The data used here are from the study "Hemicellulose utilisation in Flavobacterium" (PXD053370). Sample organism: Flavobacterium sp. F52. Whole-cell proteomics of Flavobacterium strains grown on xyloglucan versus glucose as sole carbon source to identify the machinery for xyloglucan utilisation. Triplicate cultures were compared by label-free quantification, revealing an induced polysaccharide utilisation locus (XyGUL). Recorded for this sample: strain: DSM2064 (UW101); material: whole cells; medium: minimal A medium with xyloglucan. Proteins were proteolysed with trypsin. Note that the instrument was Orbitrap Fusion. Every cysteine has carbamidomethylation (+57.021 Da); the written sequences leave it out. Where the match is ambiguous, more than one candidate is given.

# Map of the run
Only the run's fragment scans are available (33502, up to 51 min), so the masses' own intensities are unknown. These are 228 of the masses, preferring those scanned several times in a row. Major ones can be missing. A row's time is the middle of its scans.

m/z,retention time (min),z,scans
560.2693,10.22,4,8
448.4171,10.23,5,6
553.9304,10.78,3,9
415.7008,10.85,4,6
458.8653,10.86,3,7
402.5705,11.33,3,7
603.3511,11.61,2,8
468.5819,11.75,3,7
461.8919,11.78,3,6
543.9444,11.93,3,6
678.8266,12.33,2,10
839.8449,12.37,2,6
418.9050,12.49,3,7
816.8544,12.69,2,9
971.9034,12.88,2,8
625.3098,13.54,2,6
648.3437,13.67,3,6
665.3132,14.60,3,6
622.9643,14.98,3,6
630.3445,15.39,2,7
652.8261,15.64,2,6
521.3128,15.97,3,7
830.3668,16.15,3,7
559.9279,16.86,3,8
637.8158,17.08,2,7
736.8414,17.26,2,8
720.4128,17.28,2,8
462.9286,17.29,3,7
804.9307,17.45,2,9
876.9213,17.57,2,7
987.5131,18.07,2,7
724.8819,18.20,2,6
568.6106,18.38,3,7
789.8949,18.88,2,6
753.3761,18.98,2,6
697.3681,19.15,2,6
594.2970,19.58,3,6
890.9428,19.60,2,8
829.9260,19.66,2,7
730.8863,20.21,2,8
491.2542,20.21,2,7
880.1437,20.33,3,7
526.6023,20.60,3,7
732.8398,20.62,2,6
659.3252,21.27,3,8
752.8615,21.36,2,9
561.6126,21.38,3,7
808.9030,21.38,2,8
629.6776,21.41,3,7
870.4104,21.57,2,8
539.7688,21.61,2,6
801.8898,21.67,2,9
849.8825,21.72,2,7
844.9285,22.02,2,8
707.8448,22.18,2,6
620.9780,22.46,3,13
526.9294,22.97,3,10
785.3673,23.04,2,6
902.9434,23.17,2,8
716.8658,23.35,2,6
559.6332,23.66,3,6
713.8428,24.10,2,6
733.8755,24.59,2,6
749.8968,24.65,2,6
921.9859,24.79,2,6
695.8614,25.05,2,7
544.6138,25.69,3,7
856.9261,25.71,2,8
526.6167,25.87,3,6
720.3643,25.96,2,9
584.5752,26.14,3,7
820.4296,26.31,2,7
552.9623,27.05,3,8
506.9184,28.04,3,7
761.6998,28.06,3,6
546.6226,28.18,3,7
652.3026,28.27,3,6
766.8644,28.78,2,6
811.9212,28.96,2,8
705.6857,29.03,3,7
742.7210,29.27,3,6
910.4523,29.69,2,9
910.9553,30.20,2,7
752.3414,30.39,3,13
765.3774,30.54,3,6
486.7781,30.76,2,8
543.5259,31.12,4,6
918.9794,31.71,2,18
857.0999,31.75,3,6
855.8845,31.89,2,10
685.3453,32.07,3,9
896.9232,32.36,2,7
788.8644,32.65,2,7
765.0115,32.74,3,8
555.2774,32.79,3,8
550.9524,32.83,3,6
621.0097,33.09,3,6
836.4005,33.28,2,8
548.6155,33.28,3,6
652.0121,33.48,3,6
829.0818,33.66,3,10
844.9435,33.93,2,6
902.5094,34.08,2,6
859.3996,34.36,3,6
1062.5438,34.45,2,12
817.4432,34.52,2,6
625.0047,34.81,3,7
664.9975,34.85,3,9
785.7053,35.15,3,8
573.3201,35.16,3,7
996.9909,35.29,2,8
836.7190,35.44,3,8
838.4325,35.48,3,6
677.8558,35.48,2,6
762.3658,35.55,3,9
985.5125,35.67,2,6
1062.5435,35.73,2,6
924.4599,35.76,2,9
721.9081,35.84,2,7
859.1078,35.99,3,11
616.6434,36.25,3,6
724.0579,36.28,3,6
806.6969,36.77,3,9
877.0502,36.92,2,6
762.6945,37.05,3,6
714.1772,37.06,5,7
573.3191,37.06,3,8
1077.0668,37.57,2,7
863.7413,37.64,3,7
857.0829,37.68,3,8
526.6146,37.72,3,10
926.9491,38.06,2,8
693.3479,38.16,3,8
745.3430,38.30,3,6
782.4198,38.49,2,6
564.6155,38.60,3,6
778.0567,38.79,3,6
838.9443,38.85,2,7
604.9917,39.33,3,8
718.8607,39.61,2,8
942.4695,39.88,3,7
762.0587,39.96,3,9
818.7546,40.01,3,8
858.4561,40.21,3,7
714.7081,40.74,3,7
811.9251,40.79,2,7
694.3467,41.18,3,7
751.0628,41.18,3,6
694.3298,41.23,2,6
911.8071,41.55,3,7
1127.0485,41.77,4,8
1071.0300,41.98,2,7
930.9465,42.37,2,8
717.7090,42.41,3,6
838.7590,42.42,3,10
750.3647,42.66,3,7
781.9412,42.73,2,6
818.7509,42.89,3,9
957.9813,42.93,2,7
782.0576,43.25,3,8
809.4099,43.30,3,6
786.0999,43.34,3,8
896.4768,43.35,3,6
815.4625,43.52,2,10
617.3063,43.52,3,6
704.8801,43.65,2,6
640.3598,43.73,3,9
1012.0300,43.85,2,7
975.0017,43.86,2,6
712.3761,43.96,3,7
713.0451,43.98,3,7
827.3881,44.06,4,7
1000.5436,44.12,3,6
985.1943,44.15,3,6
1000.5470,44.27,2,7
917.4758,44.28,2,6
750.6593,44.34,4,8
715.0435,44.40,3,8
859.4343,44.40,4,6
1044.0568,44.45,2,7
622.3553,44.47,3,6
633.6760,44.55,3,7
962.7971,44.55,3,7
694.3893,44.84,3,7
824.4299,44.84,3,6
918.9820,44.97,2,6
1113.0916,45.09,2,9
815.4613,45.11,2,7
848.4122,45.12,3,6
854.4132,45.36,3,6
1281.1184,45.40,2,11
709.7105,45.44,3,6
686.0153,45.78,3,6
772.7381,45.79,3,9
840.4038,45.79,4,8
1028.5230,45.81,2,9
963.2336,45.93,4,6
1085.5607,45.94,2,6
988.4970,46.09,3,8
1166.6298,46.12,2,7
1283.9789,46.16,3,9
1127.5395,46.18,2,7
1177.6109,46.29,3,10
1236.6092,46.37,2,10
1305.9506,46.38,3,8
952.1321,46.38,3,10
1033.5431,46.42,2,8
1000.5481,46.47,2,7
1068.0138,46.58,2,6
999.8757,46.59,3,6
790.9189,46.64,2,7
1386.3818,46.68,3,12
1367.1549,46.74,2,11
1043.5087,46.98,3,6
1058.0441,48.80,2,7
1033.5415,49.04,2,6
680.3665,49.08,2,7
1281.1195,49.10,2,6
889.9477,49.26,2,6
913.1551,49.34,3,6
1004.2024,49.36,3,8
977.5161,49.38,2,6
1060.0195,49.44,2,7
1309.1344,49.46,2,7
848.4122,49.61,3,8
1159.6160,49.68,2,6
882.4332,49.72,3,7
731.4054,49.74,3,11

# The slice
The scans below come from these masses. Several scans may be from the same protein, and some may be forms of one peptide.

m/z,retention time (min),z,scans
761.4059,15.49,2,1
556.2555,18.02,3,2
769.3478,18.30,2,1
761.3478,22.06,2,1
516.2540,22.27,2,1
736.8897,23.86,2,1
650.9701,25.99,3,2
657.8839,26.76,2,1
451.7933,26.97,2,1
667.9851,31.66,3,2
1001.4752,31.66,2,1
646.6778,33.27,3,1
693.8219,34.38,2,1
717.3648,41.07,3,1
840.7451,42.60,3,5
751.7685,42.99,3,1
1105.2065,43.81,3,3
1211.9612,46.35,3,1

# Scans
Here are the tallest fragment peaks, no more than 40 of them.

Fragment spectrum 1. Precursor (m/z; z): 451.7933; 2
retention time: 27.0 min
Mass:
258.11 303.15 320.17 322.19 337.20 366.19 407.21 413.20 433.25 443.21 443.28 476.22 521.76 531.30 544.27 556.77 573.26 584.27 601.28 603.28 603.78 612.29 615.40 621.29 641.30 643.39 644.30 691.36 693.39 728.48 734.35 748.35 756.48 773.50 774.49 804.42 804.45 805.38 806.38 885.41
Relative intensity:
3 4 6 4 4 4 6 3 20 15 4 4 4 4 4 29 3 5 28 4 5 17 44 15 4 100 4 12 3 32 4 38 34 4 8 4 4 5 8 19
Best hit: YRIPLIK (confidence 0.40); alternatively YRIPLLK (confidence 0.20); alternatively YRLPLIK (confidence 0.10)
The I/L forms fit the peaks equally well.
Fragment ions (first sequence): 303.15 is b2-NH3; 320.17 is b2; 433.25 is b3; 443.28 is parent-NH3 2+; 615.40 is a5; 643.39 is b5; 756.48 is b6

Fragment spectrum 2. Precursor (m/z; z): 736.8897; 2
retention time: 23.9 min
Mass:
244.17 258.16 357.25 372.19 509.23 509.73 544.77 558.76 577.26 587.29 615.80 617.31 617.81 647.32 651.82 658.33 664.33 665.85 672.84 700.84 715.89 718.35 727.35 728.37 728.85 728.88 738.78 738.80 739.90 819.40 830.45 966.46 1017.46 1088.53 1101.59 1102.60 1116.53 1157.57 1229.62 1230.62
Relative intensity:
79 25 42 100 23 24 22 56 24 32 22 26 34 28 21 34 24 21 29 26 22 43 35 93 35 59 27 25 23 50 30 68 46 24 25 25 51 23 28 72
Best hit: KQDPDGAYAAVIPK (confidence 0.90)
Fragment ions: 244.17 is y2; 357.25 is y3; 372.19 is b3; 509.23 is b10 2+; 509.73 is b10 2+ 13C; 558.76 is b11 2+; 664.33 is y13-NH3 2+; 672.84 is y13 2+; 728.37 is parent-NH3 2+; 1017.46 is b10; 1101.59 is y11; 1102.60 is y11 13C; 1116.53 is b11; 1229.62 is b12

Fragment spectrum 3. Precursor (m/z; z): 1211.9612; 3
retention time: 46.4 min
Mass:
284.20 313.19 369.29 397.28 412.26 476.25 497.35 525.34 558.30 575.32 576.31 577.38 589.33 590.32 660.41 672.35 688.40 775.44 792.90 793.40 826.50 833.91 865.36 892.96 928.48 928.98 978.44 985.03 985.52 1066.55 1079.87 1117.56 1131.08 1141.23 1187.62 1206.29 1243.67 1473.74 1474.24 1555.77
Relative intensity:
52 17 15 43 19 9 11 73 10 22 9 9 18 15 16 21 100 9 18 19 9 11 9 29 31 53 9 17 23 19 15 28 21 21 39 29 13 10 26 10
Best hit: IVALQYSEDELLQYIASLNQYSEHPLAEAVVK (confidence 0.90)
Fragment ions: 284.20 is b3; 313.19 is int(ALQ); 369.29 is a4; 397.28 is b4; 412.26 is int(VALQ); 476.25 is int(ALQY); 497.35 is a5; 525.34 is b5; 590.32 is y11 2+; 660.41 is a6; 688.40 is b6; 775.44 is b7; 792.90 is y14 2+; 793.40 is y14 2+ 13C; 826.50 is y8; 892.96 is y16 2+; 928.48 is y17 2+; 928.98 is y17 2+ 13C; 985.03 is y18 2+; 985.52 is y18 2+ 13C; 1066.55 is y19 2+; 1117.56 is y29 3+; 1206.29 is parent-NH3 3+; 1243.67 is y22 2+; 1473.74 is y26 2+; 1474.24 is y26 2+ 13C

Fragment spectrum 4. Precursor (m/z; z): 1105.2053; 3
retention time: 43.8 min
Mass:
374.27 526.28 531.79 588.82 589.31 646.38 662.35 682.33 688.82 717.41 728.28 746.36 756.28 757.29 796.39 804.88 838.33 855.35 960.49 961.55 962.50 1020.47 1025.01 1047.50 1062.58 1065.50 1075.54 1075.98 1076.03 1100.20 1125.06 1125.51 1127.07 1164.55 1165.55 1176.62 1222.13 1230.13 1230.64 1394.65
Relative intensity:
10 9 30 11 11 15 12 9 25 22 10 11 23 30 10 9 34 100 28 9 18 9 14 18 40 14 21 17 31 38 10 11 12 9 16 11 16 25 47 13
Best hit: EYADNYVPIVTEPVVDEGFNPTFASGELLK (confidence 0.90)
Fragment ions: 531.79 is y10 2+; 588.82 is y11 2+; 646.38 is y6; 662.35 is y12 2+; 717.41 is y7; 756.28 is b6; 838.33 is b7-NH3; 855.35 is b7; 960.49 is y18 2+; 1025.01 is y19 2+; 1062.58 is y10; 1065.50 is b9; 1075.54 is y20 2+; 1076.03 is y20 2+ 13C; 1125.06 is y21 2+; 1164.55 is b10; 1176.62 is y11; 1230.13 is y23 2+; 1230.64 is y23 2+ 13C; 1394.65 is b12

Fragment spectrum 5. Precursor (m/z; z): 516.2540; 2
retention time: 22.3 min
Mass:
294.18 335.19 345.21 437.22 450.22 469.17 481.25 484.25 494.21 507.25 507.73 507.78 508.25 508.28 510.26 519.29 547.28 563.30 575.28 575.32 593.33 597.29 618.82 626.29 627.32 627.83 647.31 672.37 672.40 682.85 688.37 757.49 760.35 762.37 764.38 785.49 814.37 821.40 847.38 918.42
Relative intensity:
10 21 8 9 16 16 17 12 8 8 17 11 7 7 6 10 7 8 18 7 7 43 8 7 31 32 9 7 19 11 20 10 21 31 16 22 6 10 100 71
Best hit: IASYFDTSK (confidence 0.99)
Fragment ions: 335.19 is y3; 450.22 is y4; 507.25 is parent-H2O 2+; 597.29 is y5; 760.35 is y6; 847.38 is y7; 918.42 is y8

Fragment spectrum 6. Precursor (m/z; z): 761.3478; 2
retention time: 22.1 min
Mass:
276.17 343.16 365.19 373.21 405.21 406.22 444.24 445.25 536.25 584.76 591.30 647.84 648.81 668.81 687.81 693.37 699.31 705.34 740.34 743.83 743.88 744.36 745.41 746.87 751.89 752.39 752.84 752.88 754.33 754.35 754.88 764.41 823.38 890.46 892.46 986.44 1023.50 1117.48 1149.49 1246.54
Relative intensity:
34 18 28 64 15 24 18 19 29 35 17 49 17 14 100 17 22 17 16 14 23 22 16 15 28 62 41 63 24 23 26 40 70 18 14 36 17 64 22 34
Best hit: FKEMYSEYAPEK (confidence 0.99)
Fragment ions: 276.17 is b2; 373.21 is y3; 405.21 is b3; 444.24 is y4; 536.25 is b4; 687.81 is y11 2+; 699.31 is b5; 823.38 is y7; 986.44 is y8; 1117.48 is y9; 1149.49 is b9; 1246.54 is b10

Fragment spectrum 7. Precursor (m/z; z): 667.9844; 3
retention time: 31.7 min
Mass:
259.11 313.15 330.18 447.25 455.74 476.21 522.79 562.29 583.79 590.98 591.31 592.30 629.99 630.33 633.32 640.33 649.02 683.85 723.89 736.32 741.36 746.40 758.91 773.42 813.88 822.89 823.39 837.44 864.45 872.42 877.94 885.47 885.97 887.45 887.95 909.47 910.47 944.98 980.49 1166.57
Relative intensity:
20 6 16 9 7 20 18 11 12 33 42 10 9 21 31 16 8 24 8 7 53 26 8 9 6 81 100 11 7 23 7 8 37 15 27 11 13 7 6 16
Best hit: SGNVYDSLGEAYLADGDKK (confidence 0.99)
Fragment ions: 259.11 is b3; 447.25 is y4; 562.29 is y5; 583.79 is y11 2+; 633.32 is y6; 640.33 is y12 2+; 683.85 is y13 2+; 741.36 is y14 2+; 746.40 is y7; 813.88 is y15-H2O 2+; 822.89 is y15 2+; 823.39 is y15 2+ 13C; 872.42 is y16 2+; 909.47 is y8; 980.49 is y9; 1166.57 is y11

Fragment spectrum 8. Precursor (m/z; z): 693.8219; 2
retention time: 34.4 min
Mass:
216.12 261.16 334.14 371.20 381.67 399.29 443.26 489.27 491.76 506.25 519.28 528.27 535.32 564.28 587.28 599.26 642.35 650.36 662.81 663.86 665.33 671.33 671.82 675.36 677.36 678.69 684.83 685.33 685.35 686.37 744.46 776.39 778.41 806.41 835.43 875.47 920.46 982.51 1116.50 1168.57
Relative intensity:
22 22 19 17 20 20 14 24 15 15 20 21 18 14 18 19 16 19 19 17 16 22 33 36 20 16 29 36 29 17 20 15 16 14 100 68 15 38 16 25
Best hit: MSDAFGQDIFQK (confidence 0.99)
Fragment ions: 334.14 is int(DAF); 491.76 is y8 2+; 535.32 is y4; 650.36 is y5; 684.83 is parent-H2O 2+; 685.33 is parent-H2O 2+ 13C; 778.41 is y6; 835.43 is y7; 982.51 is y8; 1168.57 is y10

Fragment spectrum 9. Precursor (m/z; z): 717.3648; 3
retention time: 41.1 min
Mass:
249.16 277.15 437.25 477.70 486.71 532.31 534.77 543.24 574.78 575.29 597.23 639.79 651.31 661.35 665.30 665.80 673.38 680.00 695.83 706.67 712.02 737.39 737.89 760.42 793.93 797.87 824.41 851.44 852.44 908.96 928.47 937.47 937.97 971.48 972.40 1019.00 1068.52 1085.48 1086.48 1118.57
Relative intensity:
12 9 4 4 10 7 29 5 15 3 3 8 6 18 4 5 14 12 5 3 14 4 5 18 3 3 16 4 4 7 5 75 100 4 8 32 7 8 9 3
Best hit: IYGDDLDKLDELSNEVLAK (confidence 0.99)
Fragment ions: 249.16 is a2; 277.15 is b2; 437.25 is y8 2+; 574.78 is b10 2+; 673.38 is y6; 695.83 is b12 2+; 737.39 is y13 2+; 737.89 is y13 2+ 13C; 760.42 is y7; 793.93 is y14 2+; 851.44 is y15 2+; 908.96 is y16 2+; 928.47 is y17-H2O 2+; 937.47 is y17 2+; 937.97 is y17 2+ 13C; 1019.00 is y18 2+
Apparently also in the isolation window: DENTHFLDLPFYETGQVK/3 at m/z 718.34, with 597.23 is b5; 661.35 is y6; 824.41 is y7; 971.48 is y8; 972.40 is b8; 1068.52 is y9; 1085.48 is b9

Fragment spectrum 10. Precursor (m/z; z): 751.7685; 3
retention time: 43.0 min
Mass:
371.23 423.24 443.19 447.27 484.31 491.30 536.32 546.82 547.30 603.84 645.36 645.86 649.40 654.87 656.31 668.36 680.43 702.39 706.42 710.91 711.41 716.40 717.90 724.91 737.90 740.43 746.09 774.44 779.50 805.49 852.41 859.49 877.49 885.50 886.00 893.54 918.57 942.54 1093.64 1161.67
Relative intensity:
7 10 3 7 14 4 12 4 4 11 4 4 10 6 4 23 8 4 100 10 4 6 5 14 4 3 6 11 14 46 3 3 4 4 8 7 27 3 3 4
Best hit: IEKLPVVNAQNELVGLITFR (confidence 0.99)
Fragment ions: 371.23 is b3; 423.24 is y3; 443.19 is int(AQNE); 447.27 is b8 2+; 484.31 is b4; 536.32 is y4; 546.82 is b10 2+; 603.84 is b11 2+; 645.36 is y11 2+; 645.86 is y11 2+ 13C; 649.40 is y5; 668.36 is b12 2+; 680.43 is b6; 706.42 is y6; 716.40 is b13-NH3 2+; 724.91 is b13 2+; 737.90 is y13 2+; 746.09 is parent-NH3 3+; 774.44 is b14 2+; 779.50 is b7; 805.49 is y7; 859.49 is b16 2+; 885.50 is y16 2+; 886.00 is y16 2+ 13C; 893.54 is b8; 918.57 is y8

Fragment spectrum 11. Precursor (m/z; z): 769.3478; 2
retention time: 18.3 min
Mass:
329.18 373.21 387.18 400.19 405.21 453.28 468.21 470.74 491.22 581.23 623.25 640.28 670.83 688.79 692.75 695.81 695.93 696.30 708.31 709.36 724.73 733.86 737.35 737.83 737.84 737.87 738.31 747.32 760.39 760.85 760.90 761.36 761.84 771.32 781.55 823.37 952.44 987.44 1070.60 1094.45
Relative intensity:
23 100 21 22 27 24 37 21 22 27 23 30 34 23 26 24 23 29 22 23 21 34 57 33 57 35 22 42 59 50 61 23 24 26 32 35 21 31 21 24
Compared with scan 6, the neutral mass is about 16.00 Da heavier. The peaks in common include scan 6's b3, y3 and y7. Shifted by that mass, divided by the ion's charge: scan 6's y11 2+ to 695.81.
Best hit: FKEM(ox)YSEYAPEK (confidence 0.99)
Fragment ions: 373.21 is y3; 405.21 is b3; 623.25 is b10-NH3 2+; 695.81 is y11 2+; 696.30 is b11 2+; 737.35 is parent-CH4SO 2+; 823.37 is y7; 1094.45 is b8

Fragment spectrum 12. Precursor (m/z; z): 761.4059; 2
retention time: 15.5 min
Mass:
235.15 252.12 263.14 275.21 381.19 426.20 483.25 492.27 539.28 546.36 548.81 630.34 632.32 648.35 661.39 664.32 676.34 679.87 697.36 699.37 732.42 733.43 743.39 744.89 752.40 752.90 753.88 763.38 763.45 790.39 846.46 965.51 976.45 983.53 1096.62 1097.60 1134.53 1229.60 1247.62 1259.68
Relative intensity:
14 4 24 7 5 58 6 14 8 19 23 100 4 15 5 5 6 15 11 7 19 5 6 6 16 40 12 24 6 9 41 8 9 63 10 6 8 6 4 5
Best hit: YVYIHNADGTIKK (confidence 0.99)
Fragment ions: 235.15 is a2; 263.14 is b2; 275.21 is y2; 426.20 is b3; 483.25 is y9-H2O 2+; 492.27 is y9 2+; 539.28 is b4; 546.36 is y5; 548.81 is y10 2+; 630.34 is y11 2+; 648.35 is a5; 661.39 is y6; 676.34 is b5; 679.87 is y12 2+; 732.42 is y7; 752.40 is parent-H2O 2+; 752.90 is parent-NH3 2+; 790.39 is b6; 846.46 is y8; 965.51 is y9-H2O; 976.45 is b8; 983.53 is y9; 1096.62 is y10; 1134.53 is b10; 1229.60 is b11-H2O; 1247.62 is b11; 1259.68 is y11

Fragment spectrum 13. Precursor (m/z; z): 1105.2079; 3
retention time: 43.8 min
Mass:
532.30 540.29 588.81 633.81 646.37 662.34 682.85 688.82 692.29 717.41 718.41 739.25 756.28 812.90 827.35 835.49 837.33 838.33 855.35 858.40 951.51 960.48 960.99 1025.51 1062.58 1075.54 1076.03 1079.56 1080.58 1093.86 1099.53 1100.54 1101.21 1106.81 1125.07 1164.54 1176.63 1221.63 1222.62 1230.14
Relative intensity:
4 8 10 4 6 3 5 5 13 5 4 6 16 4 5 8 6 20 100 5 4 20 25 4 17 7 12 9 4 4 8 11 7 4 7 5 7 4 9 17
The same precursor as scan 4 and at about the same time. Recurring here: that scan's y10, y11, y11 2+, y12 2+, y18 2+, y20 2+, y21 2+ and y23 2+.
Best hit: EYADNYVPIVTEPVVDEGFNPTFASGELLK (confidence 0.90)
Fragment ions: 588.81 is y11 2+; 646.37 is y6; 662.34 is y12 2+; 717.41 is y7; 739.25 is b6-NH3; 756.28 is b6; 812.90 is y15 2+; 827.35 is a7; 837.33 is b7-H2O; 838.33 is b7-NH3; 855.35 is b7; 960.48 is y18 2+; 1062.58 is y10; 1075.54 is y20 2+; 1076.03 is y20 2+ 13C; 1099.53 is parent-NH3 3+; 1125.07 is y21 2+; 1164.54 is b10; 1176.63 is y11; 1221.63 is y23-NH3 2+; 1230.14 is y23 2+

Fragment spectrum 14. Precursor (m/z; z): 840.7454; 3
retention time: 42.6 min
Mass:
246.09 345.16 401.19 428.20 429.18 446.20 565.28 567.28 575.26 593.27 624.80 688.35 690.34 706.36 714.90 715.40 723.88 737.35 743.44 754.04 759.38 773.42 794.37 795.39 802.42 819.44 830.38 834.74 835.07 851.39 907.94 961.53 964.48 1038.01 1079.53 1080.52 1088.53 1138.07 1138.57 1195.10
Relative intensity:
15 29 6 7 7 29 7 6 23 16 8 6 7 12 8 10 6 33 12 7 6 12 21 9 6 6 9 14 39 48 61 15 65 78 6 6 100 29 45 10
Best hit: MNVTFLLNNPEHTETFDALWK (confidence 0.90)
Fragment ions: 246.09 is b2; 345.16 is b3; 428.20 is b4-H2O; 429.18 is b4-NH3; 446.20 is b4; 565.28 is a5; 575.26 is b5-H2O; 593.27 is b5; 688.35 is b6-H2O; 706.36 is b6; 737.35 is y12 2+; 794.37 is y13 2+; 802.42 is b7-NH3; 819.44 is b7; 834.74 is parent-H2O 3+; 835.07 is parent-NH3 3+; 851.39 is y14 2+; 907.94 is y15 2+; 964.48 is y16 2+; 1038.01 is y17 2+; 1079.53 is y18-H2O 2+; 1088.53 is y18 2+; 1138.07 is y19 2+; 1138.57 is y19 2+ 13C; 1195.10 is y20 2+

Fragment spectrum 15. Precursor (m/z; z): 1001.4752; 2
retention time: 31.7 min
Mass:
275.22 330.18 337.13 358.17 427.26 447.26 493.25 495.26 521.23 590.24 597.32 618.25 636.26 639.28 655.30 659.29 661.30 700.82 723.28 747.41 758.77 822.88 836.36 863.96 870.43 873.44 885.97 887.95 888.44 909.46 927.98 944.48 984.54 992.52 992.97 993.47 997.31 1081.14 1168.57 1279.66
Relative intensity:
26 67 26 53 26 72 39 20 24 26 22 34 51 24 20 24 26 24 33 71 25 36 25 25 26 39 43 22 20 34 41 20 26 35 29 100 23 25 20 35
The same neutral mass as scan 7, in a different charge state and at about the same time. Recurring here: that scan's y4, y8 and y15 2+.
Best hit: SGNVYDSLGEAYLADGDKK (confidence 0.90)
Fragment ions: 330.18 is a4; 358.17 is b4; 447.26 is y4; 521.23 is b5; 618.25 is b6-H2O; 636.26 is b6; 723.28 is b7; 822.88 is y15 2+; 909.46 is y8; 992.97 is parent-NH3 2+; 1279.66 is y12

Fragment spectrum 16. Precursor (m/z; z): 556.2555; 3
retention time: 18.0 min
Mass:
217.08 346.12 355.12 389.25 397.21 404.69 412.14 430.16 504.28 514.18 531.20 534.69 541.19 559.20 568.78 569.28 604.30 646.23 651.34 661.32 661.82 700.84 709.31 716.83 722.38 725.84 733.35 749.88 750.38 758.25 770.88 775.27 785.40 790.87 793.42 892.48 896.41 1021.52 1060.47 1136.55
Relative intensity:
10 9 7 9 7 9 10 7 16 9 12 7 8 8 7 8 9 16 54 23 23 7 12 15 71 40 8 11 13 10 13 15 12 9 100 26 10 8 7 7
Best hit: SEENADEVAAFDNKK (confidence 0.99)
Fragment ions: 217.08 is b2; 346.12 is b3; 389.25 is y3; 397.21 is y7 2+; 430.16 is int(ENAD); 504.28 is y4; 514.18 is b5-NH3; 531.20 is b5; 568.78 is y10 2+; 569.28 is y10 2+ 13C; 604.30 is y11 2+; 646.23 is b6; 651.34 is y5; 661.32 is y12 2+; 661.82 is y12 2+ 13C; 716.83 is y13-H2O 2+; 722.38 is y6; 725.84 is y13 2+; 758.25 is b7-NH3; 775.27 is b7; 793.42 is y7; 892.48 is y8; 1021.52 is y9; 1136.55 is y10

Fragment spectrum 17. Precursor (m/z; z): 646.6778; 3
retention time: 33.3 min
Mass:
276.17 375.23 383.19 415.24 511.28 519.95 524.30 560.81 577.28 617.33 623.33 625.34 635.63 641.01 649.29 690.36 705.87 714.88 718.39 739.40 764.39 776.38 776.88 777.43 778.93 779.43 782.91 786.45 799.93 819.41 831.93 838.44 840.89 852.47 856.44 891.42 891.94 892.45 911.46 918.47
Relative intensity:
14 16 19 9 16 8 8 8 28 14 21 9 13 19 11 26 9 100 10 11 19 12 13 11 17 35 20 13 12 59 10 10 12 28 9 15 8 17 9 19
Best hit: unidentified

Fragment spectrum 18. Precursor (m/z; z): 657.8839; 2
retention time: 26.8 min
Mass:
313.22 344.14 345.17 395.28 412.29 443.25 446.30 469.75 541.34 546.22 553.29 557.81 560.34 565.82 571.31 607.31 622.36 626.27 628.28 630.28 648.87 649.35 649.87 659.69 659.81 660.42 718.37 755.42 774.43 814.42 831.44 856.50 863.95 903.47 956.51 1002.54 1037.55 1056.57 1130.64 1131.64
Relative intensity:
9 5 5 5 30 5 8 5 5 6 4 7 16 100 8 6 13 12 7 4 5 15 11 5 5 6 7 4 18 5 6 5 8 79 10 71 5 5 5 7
Best hit: ALKVEDVNSVLK (confidence 0.99)
Fragment ions: 313.22 is b3; 344.14 is int(VED); 412.29 is b4; 446.30 is y4; 469.75 is b9-H2O 2+; 541.34 is b5; 560.34 is y5; 565.82 is y10 2+; 622.36 is y11 2+; 648.87 is parent-H2O 2+; 755.42 is b7; 774.43 is y7; 903.47 is y8; 956.51 is b9; 1002.54 is y9; 1037.55 is b10-H2O; 1130.64 is y10; 1131.64 is y10 13C

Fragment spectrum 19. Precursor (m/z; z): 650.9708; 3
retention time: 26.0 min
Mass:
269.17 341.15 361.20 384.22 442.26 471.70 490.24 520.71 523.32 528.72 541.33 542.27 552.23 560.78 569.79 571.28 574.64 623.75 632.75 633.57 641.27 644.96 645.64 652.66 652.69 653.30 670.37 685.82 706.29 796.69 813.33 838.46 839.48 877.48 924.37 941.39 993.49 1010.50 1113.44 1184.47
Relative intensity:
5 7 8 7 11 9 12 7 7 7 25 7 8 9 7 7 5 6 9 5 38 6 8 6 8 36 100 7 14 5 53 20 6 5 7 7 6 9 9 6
Best hit: KAEIVEPAGDQCYEWR (confidence 0.99)
Fragment ions: 361.20 is y2; 384.22 is b7 2+; 442.26 is b4; 490.24 is y3; 523.32 is b5-H2O; 528.72 is y7 2+; 541.33 is b5; 560.78 is b11-H2O 2+; 569.79 is b11 2+; 632.75 is y10-NH3 2+; 641.27 is y10 2+; 644.96 is parent-H2O 3+; 653.30 is y4; 670.37 is b6; 813.33 is y5; 838.46 is b8; 877.48 is b9-H2O; 924.37 is y6-NH3; 941.39 is y6; 993.49 is b10-NH3; 1010.50 is b10; 1113.44 is y8; 1184.47 is y9

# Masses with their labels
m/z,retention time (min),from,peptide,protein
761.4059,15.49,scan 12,YVYIHNADGTIKK,-
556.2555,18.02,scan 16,SEENADEVAAFDNKK,-
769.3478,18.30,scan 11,FKEM(ox)YSEYAPEK,hlyB
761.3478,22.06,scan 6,FKEMYSEYAPEK,hlyB
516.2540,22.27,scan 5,IASYFDTSK,-
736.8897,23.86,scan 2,KQDPDGAYAAVIPK,-
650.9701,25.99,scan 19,KAEIVEPAGDQCYEWR,-
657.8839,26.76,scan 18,ALKVEDVNSVLK,-
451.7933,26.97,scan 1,YRIPLIK (only a guess),"hlyB, if the peptide is right"
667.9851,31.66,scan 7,SGNVYDSLGEAYLADGDKK,Beta-lactamase (A0A444W0I6)
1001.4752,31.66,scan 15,SGNVYDSLGEAYLADGDKK,Beta-lactamase (A0A444W0I6)
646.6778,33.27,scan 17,unlabelled,-
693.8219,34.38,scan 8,MSDAFGQDIFQK,-
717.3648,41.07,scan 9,IYGDDLDKLDELSNEVLAK,-
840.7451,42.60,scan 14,MNVTFLLNNPEHTETFDALWK,-
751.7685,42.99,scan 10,IEKLPVVNAQNELVGLITFR,-
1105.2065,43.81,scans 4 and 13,EYADNYVPIVTEPVVDEGFNPTFASGELLK,-
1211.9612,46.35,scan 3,IVALQYSEDELLQYIASLNQYSEHPLAEAVVK,-